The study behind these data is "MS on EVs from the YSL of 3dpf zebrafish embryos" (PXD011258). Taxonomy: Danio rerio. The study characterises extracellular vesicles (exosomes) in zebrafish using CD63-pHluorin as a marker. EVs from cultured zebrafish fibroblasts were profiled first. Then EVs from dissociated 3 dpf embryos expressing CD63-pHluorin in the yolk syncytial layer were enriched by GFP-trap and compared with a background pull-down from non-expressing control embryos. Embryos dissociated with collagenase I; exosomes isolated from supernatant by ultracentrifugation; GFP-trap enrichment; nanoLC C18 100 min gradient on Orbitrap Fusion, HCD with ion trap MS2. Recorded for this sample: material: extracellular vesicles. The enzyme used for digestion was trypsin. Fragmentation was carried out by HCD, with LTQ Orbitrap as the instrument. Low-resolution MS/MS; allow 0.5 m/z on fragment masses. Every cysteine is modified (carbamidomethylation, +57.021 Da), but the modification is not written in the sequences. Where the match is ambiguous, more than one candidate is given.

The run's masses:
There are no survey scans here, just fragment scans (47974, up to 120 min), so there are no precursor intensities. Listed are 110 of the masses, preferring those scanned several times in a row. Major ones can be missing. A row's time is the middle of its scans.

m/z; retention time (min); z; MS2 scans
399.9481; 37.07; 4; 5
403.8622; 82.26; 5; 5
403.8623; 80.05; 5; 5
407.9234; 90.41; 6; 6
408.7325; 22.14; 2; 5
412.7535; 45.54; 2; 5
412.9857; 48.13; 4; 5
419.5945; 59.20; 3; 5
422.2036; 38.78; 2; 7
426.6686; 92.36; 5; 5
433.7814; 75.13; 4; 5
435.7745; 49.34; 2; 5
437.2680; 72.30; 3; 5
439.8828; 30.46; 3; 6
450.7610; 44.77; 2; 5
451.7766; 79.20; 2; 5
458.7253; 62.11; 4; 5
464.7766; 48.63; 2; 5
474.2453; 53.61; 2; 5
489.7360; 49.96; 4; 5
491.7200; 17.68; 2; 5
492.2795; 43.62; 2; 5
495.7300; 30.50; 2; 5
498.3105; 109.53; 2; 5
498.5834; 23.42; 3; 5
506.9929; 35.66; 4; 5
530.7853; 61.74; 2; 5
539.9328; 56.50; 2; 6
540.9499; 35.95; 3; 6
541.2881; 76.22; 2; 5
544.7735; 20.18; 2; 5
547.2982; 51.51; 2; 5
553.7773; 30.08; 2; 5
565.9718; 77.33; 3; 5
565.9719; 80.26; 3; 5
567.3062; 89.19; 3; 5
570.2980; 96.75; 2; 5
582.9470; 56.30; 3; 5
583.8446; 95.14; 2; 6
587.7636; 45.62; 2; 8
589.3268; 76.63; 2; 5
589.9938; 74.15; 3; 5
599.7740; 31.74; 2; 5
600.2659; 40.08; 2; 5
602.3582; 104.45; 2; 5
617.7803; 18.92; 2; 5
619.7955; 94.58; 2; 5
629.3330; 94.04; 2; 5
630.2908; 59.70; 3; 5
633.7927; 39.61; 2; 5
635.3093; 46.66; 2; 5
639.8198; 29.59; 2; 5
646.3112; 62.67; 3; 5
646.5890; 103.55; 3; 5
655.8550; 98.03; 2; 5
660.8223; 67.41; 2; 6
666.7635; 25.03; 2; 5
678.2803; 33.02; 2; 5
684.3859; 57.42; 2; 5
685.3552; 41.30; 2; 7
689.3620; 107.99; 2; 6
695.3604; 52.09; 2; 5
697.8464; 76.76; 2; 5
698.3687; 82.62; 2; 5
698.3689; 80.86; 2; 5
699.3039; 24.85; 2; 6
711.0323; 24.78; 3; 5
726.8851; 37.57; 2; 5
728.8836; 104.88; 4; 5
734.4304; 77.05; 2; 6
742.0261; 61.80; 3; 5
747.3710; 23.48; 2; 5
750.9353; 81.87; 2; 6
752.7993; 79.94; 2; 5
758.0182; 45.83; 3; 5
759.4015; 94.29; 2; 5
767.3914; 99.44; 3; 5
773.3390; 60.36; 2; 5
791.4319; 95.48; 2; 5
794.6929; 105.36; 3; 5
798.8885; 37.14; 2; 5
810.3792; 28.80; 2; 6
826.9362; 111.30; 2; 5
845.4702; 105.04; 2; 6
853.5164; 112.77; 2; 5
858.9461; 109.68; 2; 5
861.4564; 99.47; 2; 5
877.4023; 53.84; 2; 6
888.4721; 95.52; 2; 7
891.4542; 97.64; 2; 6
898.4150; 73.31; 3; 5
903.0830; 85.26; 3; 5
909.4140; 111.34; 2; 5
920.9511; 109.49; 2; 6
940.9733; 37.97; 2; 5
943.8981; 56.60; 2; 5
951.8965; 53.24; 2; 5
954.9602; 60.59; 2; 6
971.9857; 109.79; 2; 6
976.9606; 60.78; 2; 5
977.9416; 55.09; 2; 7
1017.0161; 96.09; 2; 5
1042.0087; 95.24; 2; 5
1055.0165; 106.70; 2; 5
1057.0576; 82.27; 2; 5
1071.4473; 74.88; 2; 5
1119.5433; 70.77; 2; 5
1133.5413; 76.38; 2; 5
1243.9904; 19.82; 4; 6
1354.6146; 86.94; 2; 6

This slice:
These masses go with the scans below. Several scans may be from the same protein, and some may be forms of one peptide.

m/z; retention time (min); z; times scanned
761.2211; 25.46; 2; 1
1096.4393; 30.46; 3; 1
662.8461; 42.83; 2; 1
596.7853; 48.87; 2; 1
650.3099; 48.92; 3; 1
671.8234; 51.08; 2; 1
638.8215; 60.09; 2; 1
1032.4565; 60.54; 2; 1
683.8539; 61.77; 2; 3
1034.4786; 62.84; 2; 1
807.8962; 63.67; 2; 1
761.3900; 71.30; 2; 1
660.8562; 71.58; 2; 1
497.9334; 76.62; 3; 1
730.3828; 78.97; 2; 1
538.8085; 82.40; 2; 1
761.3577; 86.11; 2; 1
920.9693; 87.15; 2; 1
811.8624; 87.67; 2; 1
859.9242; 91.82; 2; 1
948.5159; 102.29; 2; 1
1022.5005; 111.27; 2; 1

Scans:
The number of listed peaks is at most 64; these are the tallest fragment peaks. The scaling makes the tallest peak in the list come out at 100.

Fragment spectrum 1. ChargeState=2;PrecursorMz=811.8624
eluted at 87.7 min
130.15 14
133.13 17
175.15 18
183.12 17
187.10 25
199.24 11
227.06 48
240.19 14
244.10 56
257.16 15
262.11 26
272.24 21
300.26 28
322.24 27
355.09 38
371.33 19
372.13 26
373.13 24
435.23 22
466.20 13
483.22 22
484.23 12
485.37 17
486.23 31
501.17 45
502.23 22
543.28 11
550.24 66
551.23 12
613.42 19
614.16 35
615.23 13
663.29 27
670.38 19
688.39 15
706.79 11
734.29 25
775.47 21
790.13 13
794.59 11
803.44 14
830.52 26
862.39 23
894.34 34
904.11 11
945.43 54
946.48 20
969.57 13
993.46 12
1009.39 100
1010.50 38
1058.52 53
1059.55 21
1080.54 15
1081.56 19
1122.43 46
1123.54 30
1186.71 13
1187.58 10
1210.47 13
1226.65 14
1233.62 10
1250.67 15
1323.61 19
Assigned peaks: y1 175.15, y2 322.24, y3 435.23, y4 550.24, y5 663.29, y6 734.29, y7 894.34, y8 1009.39, y9 1122.43, y10 1250.67, b2 244.10, b3 373.13, b4 501.17, b5 614.16, b2-NH3 227.06, b3-H2O 355.09, b4-H2O 483.22, y4 13C 551.23, b5 13C 615.23, y8 13C 1010.50, y9 13C 1123.54
Assignment: NEQ(deam)QLDCALDLM(ox)R [fairly high, 85%]; NEQQ(deam)LDCALDLM(ox)R [very low, 5%]
From: F-actin-capping protein subunit beta (capzb, A0A8M3AUB3)

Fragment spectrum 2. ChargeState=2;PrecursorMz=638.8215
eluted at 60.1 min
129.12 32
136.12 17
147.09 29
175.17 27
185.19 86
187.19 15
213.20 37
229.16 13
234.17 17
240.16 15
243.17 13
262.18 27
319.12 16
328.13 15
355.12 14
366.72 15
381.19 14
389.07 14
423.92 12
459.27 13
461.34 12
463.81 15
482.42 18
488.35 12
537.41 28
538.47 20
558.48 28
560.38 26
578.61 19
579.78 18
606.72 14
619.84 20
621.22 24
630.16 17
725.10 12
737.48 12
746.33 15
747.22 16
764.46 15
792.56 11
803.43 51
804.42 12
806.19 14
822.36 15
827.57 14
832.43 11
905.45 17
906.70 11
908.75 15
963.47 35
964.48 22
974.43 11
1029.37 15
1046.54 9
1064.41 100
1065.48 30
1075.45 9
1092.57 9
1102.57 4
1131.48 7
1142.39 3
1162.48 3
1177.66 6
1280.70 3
Assigned peaks: y1 147.09, y5 560.38, y6 746.33, y7 803.43, y8 963.47, y8^2 482.42, y9 1064.41, y10 1177.66, b2 213.20, b7 832.43, y1-H2O 129.12, y2-NH3 243.17, y9-H2O 1046.54, a2 185.19, a10 1102.57, y7 13C 804.42, y8 13C 964.48, y9 13C 1065.48
Assignment: VITCGWDGQIK [high, 99%]
From: Pre-mRNA-processing factor 17 (cdc40, Q5I0F8)

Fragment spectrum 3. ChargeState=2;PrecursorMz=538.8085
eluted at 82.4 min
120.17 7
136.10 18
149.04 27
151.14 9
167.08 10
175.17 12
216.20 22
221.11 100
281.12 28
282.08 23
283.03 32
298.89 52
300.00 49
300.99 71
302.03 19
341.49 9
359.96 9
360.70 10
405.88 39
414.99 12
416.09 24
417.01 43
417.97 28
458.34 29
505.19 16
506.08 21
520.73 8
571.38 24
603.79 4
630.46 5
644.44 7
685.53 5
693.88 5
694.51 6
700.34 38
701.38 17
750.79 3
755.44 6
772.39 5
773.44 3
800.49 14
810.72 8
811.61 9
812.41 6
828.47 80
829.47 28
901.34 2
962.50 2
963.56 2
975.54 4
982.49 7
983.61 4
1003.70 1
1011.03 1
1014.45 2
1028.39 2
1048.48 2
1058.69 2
Assigned peaks: y1 175.17, y4 458.34, y5 571.38, y6 700.34, y7 828.47, y7^2 414.99, y8 975.54, b4 506.08, y7-H2O^2 405.88, b3-NH3 359.96, b7-NH3 772.39, a2 221.11, immonium F 120.17, y6 13C 701.38, b7-NH3 13C 773.44, y7 13C 829.47
Assignment: TFQELGILR [high, 99%]
From: P-type phospholipid transporter (abca1b, E7F2Y6)

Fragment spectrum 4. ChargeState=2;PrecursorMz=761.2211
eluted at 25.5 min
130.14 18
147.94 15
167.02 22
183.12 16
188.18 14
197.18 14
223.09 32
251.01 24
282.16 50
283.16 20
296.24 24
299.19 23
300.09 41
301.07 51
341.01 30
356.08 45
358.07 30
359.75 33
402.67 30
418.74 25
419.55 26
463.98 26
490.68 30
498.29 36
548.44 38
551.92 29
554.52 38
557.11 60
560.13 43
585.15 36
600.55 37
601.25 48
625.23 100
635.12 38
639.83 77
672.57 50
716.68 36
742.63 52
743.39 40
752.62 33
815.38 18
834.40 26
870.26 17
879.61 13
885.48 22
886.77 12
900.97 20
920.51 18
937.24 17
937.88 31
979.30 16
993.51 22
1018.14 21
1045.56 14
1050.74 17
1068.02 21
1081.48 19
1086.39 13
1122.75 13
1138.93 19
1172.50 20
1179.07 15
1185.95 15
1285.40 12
Assigned peaks: none made
Assignment: unidentified

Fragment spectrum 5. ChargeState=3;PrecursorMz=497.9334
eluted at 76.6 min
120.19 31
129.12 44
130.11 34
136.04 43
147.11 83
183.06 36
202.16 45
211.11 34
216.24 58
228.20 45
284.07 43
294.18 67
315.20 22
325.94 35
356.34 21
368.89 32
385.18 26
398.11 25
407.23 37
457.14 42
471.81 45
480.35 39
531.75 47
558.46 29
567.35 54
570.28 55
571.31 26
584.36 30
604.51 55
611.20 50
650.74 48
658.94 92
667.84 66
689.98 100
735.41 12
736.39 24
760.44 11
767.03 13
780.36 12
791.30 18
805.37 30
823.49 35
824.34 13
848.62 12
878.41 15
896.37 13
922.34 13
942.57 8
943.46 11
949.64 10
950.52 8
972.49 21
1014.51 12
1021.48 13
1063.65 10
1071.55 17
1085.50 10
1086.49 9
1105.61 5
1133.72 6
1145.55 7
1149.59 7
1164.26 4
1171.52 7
Assigned peaks: y1 147.11, y2 294.18, y3 407.23, y4 570.28, y8 942.57, y8^2 471.81, y9 1071.55, y12^2 689.98, b3 284.07, b4^2 211.11, b7 736.39, b7^2 368.89, b8 823.49, b9 922.34, b10 1085.50, y1-H2O 129.12, immonium F 120.19, immonium Y 136.04, y4 13C 571.31, b8 13C 824.34
Assignment: LGLHEEGSVYIFK [high, 99%]
From: Calsequestrin (casq2, Q6DI16)

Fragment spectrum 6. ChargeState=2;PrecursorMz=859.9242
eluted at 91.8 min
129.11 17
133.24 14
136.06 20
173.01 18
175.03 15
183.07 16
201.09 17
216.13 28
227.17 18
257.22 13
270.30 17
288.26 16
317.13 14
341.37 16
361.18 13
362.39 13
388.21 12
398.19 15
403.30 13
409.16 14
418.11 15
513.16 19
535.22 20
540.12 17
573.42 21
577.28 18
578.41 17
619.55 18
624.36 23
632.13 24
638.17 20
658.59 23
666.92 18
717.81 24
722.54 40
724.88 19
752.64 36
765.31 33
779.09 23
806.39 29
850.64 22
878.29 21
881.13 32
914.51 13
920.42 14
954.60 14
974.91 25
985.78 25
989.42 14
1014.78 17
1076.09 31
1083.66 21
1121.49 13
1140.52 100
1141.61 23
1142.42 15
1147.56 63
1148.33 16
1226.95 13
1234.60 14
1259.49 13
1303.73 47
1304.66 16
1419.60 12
Assigned peaks: y6 722.54, y8 954.60, y9 1083.66, y10 1140.52, y11 1303.73, b2 201.09, b3 288.26, b7 765.31, b3-H2O 270.30, b4-H2O 398.19, a4 388.21, immonium Y 136.06, y10 13C 1141.61, y11 13C 1304.66
Assignment: SLSQYGEMTTIYLGR [high, 99%]
From: Cytochrome P450 2AA8 (cyp2aa8, A0A0R4IP03)

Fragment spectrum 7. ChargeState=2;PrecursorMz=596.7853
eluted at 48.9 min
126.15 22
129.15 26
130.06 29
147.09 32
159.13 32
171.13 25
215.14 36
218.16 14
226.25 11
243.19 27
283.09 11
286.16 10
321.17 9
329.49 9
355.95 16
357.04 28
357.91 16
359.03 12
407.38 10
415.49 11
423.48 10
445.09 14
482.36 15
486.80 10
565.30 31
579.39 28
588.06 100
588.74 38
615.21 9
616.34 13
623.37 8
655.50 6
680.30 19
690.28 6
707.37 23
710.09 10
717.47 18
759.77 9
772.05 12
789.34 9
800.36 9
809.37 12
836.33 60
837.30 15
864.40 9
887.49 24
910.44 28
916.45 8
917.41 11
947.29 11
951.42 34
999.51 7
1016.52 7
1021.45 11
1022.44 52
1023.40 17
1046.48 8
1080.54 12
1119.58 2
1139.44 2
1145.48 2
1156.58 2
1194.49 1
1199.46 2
Assigned peaks: y1 147.09, y2 218.16, y6 707.37, y7 836.33, y8 1022.44, b1 171.13, b2 357.04, b4 615.21, b6 789.34, b8 1046.48, y1-H2O 129.15, y1-NH3 130.06, y6-NH3 690.28, p-H2O^2 588.06, p-NH3^2 588.74, immonium W 159.13, y7 13C 837.30, y8 13C 1023.40
Assignment: (ac)-KWEESSWAK [medium, 80%]; K(ac)WEESSWAK [very low, 10%]
From: Large ribosomal subunit protein eL14 (rpl14, Q6DRN7)

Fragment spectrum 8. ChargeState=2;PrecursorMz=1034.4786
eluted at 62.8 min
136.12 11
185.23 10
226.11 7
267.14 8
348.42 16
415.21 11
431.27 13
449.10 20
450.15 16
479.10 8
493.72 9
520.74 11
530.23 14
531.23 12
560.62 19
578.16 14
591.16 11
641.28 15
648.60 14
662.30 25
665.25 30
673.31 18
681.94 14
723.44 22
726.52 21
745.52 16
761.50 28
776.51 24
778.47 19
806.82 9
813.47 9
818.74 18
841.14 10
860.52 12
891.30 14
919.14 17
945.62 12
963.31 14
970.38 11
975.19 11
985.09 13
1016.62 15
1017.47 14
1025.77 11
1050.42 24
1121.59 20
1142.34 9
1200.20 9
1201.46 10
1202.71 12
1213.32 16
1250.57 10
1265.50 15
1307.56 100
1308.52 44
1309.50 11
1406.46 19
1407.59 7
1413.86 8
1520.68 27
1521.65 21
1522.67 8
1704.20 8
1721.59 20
Assigned peaks: y4 479.10, y7 776.51, y9 1050.42, y10 1121.59, y11 1250.57, y12 1307.56, y13 1406.46, y14 1520.68, b2 185.23, b4 449.10, b6 662.30, b7 761.50, b4-H2O 431.27, b5-H2O 530.23, p-H2O^2 1025.77, immonium Y 136.12, y12 13C 1308.52, y13 13C 1407.59, y14 13C 1521.65
Assignment: SPYTVNVGEACNPSLCTAK [high, 99%]
From: Filamin-A isoform X1 (flna, A0A8M3AYA1)

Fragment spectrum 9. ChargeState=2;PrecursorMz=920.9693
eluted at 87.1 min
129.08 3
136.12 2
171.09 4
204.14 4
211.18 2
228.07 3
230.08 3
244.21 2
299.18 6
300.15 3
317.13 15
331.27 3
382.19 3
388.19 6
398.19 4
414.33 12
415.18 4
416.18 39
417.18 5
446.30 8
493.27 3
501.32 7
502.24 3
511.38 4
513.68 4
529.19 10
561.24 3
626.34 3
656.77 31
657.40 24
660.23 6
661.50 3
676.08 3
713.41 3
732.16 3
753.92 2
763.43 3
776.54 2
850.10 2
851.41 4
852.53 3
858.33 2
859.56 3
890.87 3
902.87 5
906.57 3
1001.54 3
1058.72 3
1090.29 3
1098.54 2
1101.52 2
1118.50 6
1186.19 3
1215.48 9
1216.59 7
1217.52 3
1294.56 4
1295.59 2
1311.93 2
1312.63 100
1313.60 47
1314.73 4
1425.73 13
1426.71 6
Assigned peaks: y4 446.30, y5 561.24, y10 1118.50, y11 1215.48, y12 1312.63, y12^2 656.77, y13 1425.73, y13^2 713.41, b3 317.13, b4 416.18, b5 529.19, b6 626.34, y2-H2O 244.21, y10-NH3 1101.52, y12-H2O 1294.56, b2-H2O 171.09, b3-H2O 299.18, b4-H2O 398.19, b5-H2O 511.38, b8-H2O 776.54, a4 388.19, a5 501.32, b4 13C 417.18, y11 13C 1216.59, y12 13C 1313.60, y13 13C 1426.71
Assignment: STQVLPPAEEIDDAISR [high, 99%]
From: P-type phospholipid transporter (abca1b, E7F2Y6)

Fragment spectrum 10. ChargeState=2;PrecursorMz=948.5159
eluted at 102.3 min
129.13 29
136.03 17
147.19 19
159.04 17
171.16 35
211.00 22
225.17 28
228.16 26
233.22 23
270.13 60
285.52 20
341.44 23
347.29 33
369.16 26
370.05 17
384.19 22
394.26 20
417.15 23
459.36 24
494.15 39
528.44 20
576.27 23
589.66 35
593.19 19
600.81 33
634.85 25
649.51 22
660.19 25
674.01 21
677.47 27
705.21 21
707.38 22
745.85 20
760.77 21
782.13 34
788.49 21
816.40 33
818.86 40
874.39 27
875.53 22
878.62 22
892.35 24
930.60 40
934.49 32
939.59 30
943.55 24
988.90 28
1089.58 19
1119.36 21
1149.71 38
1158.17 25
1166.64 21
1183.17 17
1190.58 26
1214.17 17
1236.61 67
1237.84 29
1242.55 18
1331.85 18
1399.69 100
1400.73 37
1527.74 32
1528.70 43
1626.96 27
Assigned peaks: y1 147.19, y3 347.29, y4 494.15, y6 707.38, y8 934.49, y10 1149.71, y11 1236.61, y12 1399.69, y13 1527.74, y14 1626.96, b2 171.16, b3 270.13, b4 369.16, b6 660.19, y1-H2O 129.13, y5-NH3 576.27, b8-H2O 816.40, p-H2O^2 939.59, immonium Y 136.03, y12 13C 1400.73
Assignment: IGVVQYSSQVQNVFSLK [high, 99%]
From: Matrilin-4 (matn4, Q5NJJ5)

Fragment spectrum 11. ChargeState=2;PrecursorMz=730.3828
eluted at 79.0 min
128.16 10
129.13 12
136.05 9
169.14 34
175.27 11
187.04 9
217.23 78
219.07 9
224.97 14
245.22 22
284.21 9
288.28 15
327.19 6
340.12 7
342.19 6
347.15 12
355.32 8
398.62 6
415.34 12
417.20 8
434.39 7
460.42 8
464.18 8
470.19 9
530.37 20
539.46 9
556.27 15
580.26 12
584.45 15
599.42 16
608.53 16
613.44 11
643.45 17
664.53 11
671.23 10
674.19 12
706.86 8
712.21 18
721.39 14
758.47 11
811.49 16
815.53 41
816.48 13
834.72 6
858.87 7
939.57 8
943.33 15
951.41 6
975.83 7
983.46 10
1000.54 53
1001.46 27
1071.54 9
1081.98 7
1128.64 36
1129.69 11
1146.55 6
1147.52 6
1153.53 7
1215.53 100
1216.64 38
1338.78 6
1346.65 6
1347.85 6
Assigned peaks: y1 175.27, y2 288.28, y3 417.20, y4 530.37, y5 643.45, y6 758.47, y7 815.53, y9 1000.54, y10 1071.54, y11 1128.64, y12 1215.53, y12^2 608.53, y13 1346.65, b2 245.22, b5 460.42, y9-NH3 983.46, y12-H2O^2 599.42, a2 217.23, p-H2O^2 721.39, y7 13C 816.48, y9 13C 1001.46, y11 13C 1129.69, y12 13C 1216.64, y13 13C 1347.85
Assignment: IMSGAGQGDILELR [high, 99%]
From: P-type phospholipid transporter (abca1b, E7F2Y6)

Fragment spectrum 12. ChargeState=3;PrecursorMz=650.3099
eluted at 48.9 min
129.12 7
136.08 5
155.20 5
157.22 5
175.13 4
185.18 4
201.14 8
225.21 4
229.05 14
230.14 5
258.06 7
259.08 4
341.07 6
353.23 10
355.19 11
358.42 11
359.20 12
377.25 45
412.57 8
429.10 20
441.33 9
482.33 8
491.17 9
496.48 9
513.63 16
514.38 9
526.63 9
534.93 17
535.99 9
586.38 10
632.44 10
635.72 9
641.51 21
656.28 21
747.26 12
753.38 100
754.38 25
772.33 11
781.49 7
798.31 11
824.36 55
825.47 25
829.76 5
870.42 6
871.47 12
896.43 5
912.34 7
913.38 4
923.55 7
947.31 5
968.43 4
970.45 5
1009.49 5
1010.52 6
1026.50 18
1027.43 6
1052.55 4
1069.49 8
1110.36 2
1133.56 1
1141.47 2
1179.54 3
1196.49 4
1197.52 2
Assigned peaks: y1 175.13, y5 656.28, y6 753.38, y6^2 377.25, y7 824.36, y7^2 412.57, y8 923.55, b2 229.05, b5 586.38, b7 798.31, b8 912.34, b9 1026.50, b9^2 513.63, b11 1196.49, b9-NH3 1009.49, b11-NH3 1179.54, a2 201.14, immonium Y 136.08, y6 13C 754.38, y7 13C 825.47, b8 13C 913.38, b9 13C 1027.43, b11 13C 1197.52
Assignment: LDNKDPDNNVAPGYNFR [high, 99%]
From: P2X purinoceptor 4a (p2rx4a, F8W463)

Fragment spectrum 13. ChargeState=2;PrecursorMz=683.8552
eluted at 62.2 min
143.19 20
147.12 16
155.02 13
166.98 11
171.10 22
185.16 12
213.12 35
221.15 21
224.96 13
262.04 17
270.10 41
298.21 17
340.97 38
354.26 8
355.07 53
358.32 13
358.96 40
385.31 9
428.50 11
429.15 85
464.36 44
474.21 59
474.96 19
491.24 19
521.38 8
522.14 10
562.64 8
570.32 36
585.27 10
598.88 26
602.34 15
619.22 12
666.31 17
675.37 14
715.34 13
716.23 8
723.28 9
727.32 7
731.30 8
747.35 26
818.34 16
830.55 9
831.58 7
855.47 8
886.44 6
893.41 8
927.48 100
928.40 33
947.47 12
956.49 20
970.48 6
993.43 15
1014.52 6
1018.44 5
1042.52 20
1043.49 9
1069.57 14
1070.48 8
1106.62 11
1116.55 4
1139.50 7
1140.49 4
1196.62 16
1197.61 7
Assigned peaks: y1 147.12, y4 474.21, y5 602.34, y6 715.34, y6^2 358.32, y7 830.55, y8 927.48, y8^2 464.36, y9 1042.52, y10 1139.50, y10^2 570.32, y11 1196.62, y11^2 598.88, b2 171.10, b9 893.41, y5-NH3 585.27, b8-H2O 747.35, a2 143.19, y8 13C 928.40, y9 13C 1043.49, y10 13C 1140.49, y11 13C 1197.61
Assignment: VAGPDPDLQPVMK [high, 99%]
From: P-type phospholipid transporter (abca1b, E7F2Y6)

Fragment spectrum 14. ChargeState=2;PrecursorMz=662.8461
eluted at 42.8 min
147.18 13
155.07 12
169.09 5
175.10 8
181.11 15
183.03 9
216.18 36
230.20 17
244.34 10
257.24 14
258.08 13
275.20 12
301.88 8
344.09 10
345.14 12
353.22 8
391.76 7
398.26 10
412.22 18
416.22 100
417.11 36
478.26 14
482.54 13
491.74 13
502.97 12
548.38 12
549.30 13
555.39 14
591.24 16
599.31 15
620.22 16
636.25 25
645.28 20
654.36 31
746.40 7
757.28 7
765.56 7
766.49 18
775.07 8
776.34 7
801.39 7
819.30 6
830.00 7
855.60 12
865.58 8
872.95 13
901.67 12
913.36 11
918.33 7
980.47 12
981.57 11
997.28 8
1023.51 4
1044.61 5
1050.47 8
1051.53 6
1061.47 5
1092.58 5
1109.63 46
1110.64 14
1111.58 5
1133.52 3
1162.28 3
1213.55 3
Assigned peaks: y1 147.18, y2 275.20, y3 412.22, y6 766.49, y7 865.58, y8 980.47, y9 1109.63, y9^2 555.39, b2 216.18, b3 345.14, b8 913.36, b9 1050.47, y2-H2O 257.24, y9-NH3 1092.58, b9 13C 1051.53, y9 13C 1110.64
Assignment: SQEDVLQLHQK [high, 99%]
From: Proteasome subunit beta (psmb5, Q6IQD0)

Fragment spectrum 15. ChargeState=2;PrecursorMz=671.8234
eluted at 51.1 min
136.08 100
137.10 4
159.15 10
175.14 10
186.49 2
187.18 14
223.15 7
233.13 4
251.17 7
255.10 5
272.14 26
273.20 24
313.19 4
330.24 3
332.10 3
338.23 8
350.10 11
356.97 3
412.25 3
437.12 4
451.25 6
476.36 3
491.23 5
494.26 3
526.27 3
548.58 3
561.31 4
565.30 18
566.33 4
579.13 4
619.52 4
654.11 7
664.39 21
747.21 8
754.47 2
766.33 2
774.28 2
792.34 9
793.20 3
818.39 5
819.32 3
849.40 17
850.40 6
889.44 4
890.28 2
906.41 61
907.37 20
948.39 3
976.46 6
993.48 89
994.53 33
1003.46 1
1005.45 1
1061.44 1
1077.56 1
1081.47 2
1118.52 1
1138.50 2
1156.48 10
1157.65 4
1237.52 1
Assigned peaks: y1 175.14, y2 338.23, y3 451.25, y4 565.30, y5 664.39, y6 792.34, y7 849.40, y8 906.41, y9 993.48, y10 1156.48, b2 187.18, b3 350.10, b4 437.12, b5 494.26, b10 1005.45, y8-NH3 889.44, y9-NH3 976.46, y10-H2O 1138.50, b3-H2O 332.10, a2 159.15, immonium Y 136.08, y4 13C 566.33, y6 13C 793.20, y7 13C 850.40, y8-NH3 13C 890.28, y8 13C 907.37, y9 13C 994.53, y10 13C 1157.65
Assignment: DAYSGGQVNLYR [high, 99%]
From: Proteasome subunit beta (psmb5, Q6IQD0)

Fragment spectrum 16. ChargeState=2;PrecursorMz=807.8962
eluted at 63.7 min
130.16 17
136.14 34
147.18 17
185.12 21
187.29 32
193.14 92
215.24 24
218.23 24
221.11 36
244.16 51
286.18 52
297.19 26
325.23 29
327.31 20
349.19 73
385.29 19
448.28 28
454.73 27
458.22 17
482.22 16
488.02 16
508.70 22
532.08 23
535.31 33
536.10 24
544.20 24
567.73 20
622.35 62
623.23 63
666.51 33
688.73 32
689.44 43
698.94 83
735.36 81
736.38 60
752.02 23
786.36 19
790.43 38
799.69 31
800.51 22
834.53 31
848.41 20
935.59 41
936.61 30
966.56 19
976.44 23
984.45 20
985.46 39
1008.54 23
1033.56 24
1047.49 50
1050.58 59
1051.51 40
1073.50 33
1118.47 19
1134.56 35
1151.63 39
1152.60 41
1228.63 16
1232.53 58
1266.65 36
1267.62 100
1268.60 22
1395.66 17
Assigned peaks: y1 147.18, y4 448.28, y5 535.31, y6 622.35, y7 735.36, y8 834.53, y9 935.59, y10 1050.58, y11 1151.63, y12 1266.65, b2 221.11, y1-NH3 130.16, y10-NH3 1033.56, b9-NH3 976.44, a2 193.14, y3 or b3 349.19, immonium Y 136.14, y9 13C 936.61, y10 13C 1051.51
Assignment: GYQDTDTVLSSVTTK [high, 99%]
From: P2X purinoceptor 4a (p2rx4a, F8W463)

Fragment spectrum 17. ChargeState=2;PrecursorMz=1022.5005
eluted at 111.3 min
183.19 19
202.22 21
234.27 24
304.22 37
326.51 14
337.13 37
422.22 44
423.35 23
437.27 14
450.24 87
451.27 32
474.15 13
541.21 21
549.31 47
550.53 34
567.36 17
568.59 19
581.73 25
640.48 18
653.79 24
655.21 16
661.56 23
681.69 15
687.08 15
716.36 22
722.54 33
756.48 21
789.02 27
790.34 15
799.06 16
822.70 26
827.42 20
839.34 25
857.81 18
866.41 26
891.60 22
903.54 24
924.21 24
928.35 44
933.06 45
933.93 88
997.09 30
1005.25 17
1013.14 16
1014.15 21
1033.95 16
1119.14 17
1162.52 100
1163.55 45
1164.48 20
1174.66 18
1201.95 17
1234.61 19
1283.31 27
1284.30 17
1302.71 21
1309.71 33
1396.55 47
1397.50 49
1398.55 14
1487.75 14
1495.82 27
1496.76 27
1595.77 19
Assigned peaks: y2 304.22, y7 928.35, y9 1162.52, y9^2 581.73, y10 1309.71, y10^2 655.21, y11 1396.55, y12 1495.82, b4 337.13, b5 450.24, b6 549.31, a5 422.22, b5 13C 451.27, y9 13C 1163.55, y11 13C 1397.50, y12 13C 1496.76
Assignment: (pyro)-QGAPIVVSFPHFYQADER [fairly high, 90%]
From: Lysosome membrane protein 2a (scarb2a, Q8JGR8)

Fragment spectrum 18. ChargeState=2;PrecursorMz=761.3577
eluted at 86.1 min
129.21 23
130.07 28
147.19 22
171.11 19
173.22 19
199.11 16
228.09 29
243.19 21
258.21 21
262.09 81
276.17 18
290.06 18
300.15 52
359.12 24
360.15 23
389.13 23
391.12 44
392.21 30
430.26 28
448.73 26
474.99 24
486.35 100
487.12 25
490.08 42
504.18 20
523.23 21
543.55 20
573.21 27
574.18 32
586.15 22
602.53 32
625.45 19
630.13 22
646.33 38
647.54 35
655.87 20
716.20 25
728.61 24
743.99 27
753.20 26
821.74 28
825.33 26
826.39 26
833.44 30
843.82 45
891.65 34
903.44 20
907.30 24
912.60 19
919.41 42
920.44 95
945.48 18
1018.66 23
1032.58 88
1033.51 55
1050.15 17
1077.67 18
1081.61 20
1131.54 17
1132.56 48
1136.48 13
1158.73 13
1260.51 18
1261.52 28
Assigned peaks: y1 147.19, y2 276.17, y3 389.13, y4 486.35, y5 646.33, y7 919.41, y8 1032.58, y9 1131.54, y10 1260.51, b2 262.09, b3 391.12, b4 490.08, y1-NH3 130.07, y2-H2O 258.21, y8 13C 1033.51
Assignment: TCEVLSWCPLEK [high, 99%]
From: P2X purinoceptor 4a (p2rx4a, F8W463)

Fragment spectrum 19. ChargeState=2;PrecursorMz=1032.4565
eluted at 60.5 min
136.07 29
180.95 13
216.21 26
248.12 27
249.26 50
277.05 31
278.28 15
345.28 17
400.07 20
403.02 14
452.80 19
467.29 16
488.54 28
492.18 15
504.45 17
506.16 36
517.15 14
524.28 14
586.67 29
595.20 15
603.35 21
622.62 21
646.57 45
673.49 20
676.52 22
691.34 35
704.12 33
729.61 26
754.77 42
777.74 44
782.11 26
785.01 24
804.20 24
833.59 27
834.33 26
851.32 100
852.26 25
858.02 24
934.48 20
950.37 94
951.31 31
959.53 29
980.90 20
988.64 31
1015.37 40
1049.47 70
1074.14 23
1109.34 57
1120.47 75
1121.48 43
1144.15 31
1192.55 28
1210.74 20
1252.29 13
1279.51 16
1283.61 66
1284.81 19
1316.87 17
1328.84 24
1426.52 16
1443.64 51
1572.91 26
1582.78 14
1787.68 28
Assigned peaks: y2 248.12, y4 506.16, y7 691.34, y8 851.32, y9 950.37, y10 1049.47, y11 1120.47, y12 1283.61, y13 1443.64, y16 1787.68, b2 277.05, b4 492.18, b8 1015.37, y8-NH3 834.33, y13-NH3 1426.52, b5-H2O 603.35, a2 249.26, y8 13C 852.26, y9 13C 951.31, y11 13C 1121.48, y12 13C 1284.81
Assignment: YLSQECYAVVCGGAEETK [high, 99%]
From: Aldehyde dehydrogenase (aldh3b1, Q7ZU10)

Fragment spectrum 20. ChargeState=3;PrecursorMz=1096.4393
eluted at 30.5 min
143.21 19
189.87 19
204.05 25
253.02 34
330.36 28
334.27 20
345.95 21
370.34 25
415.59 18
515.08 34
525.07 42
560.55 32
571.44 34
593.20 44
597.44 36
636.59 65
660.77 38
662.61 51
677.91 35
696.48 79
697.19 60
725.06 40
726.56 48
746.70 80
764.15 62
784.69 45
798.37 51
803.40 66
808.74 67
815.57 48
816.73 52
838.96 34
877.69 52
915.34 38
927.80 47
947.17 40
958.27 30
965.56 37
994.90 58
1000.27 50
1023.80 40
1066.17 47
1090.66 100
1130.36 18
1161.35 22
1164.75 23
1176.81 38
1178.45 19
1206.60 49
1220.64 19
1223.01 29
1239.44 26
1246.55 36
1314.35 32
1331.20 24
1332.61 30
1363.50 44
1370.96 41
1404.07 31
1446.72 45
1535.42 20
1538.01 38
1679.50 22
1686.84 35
Assigned peaks: none made
Assignment: not identified

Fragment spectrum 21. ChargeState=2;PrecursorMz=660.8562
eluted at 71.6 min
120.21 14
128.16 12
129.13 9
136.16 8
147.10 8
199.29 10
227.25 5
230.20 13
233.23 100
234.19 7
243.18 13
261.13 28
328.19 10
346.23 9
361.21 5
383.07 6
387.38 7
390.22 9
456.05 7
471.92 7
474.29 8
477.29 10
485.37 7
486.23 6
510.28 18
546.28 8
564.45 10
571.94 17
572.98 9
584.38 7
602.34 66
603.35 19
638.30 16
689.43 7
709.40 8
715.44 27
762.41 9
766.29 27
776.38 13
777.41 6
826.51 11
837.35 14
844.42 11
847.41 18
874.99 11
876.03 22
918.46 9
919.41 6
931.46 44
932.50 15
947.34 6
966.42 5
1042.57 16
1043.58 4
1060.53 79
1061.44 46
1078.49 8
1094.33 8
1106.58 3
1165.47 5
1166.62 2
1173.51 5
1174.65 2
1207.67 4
Assigned peaks: y1 147.10, y3 361.21, y6 602.34, y7 715.44, y8 844.42, y9 931.46, y10 1060.53, y11 1173.51, b2 261.13, b3 390.22, b4 477.29, y6-H2O 584.38, y8-H2O 826.51, y10-H2O 1042.57, a2 233.23, y2-NH3 or b2-H2O 243.18, y6 13C 603.35, y9 13C 932.50
Assignment: FIESELPGSTLK [high, 99%]
From: P-type phospholipid transporter (abca1b, E7F2Y6)

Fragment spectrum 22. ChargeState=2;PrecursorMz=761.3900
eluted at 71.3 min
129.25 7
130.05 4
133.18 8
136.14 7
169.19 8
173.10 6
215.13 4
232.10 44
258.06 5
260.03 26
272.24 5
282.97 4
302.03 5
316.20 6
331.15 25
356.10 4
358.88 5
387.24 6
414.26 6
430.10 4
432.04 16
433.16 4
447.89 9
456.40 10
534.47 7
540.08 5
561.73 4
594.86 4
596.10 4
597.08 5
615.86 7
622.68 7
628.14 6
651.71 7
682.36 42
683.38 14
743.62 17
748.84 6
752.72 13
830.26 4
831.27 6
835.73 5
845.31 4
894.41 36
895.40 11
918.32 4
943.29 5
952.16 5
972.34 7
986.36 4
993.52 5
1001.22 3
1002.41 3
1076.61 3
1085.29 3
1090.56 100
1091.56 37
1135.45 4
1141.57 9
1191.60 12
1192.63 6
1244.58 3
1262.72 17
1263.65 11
Assigned peaks: y2 272.24, y4 456.40, y6 682.36, y8 894.41, y8^2 447.89, y9 993.52, y10 1090.56, y11 1191.60, y12 1262.72, b2 260.03, b3 331.15, b4 432.04, b6 628.14, y12-H2O 1244.58, b4-H2O 414.26, a2 232.10, b4 13C 433.16, y6 13C 683.38, y8 13C 895.40, y10 13C 1091.56, y11 13C 1192.63, y12 13C 1263.65
Assignment: CVATPVPDPEALPR [high, 99%]
From: Zona pellucida sperm-binding protein 3 (zgc:173556, A7MCA0)

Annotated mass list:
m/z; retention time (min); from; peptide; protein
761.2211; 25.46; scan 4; not assigned; -
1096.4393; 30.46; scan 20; not assigned; -
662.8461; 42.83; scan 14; SQEDVLQLHQK; psmb5
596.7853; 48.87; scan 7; (ac)-KWEESSWAK (site uncertain); rpl14
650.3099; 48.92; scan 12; LDNKDPDNNVAPGYNFR; p2rx4a
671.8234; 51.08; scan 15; DAYSGGQVNLYR; psmb5
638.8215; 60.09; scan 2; VITCGWDGQIK; cdc40
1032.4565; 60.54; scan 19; YLSQECYAVVCGGAEETK; aldh3b1
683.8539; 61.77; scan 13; VAGPDPDLQPVMK; abca1b
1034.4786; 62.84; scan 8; SPYTVNVGEACNPSLCTAK; flna
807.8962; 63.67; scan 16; GYQDTDTVLSSVTTK; p2rx4a
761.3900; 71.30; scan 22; CVATPVPDPEALPR; Zona pellucida sperm-binding protein 3 (A7MCA0)
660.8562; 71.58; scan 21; FIESELPGSTLK; abca1b
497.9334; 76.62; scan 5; LGLHEEGSVYIFK; casq2
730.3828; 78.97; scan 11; IMSGAGQGDILELR; abca1b
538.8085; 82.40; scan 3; TFQELGILR; abca1b
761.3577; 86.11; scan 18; TCEVLSWCPLEK; p2rx4a
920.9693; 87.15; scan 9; STQVLPPAEEIDDAISR; abca1b
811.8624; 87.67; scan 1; NEQ(deam)QLDCALDLM(ox)R (site uncertain); capzb
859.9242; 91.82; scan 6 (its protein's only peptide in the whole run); SLSQYGEMTTIYLGR; cyp2aa8 (rests on one peptide)
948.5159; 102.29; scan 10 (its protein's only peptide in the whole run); IGVVQYSSQVQNVFSLK; matn4 (rests on one peptide)
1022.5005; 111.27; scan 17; (pyro)-QGAPIVVSFPHFYQADER; scarb2a

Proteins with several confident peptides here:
- Scans 3, 9, 11, 13 and 21: 5 peptides of P-type phospholipid transporter (abca1b, E7F2Y6). These scans cover residues 406-414, 1559-1575, 1922-1935 and 2165-2189 of its 2282 residues.
- Scans 12, 16 and 18: 3 peptides of P2X purinoceptor 4a (p2rx4a, F8W463). These scans cover residues 56-70, 161-172 and 282-298 of its 389 residues.
- Scans 14 and 15: 2 peptides of Proteasome subunit beta (psmb5, Q6IQD0). These scans cover residues 232-243 and 253-263 of its 269 residues.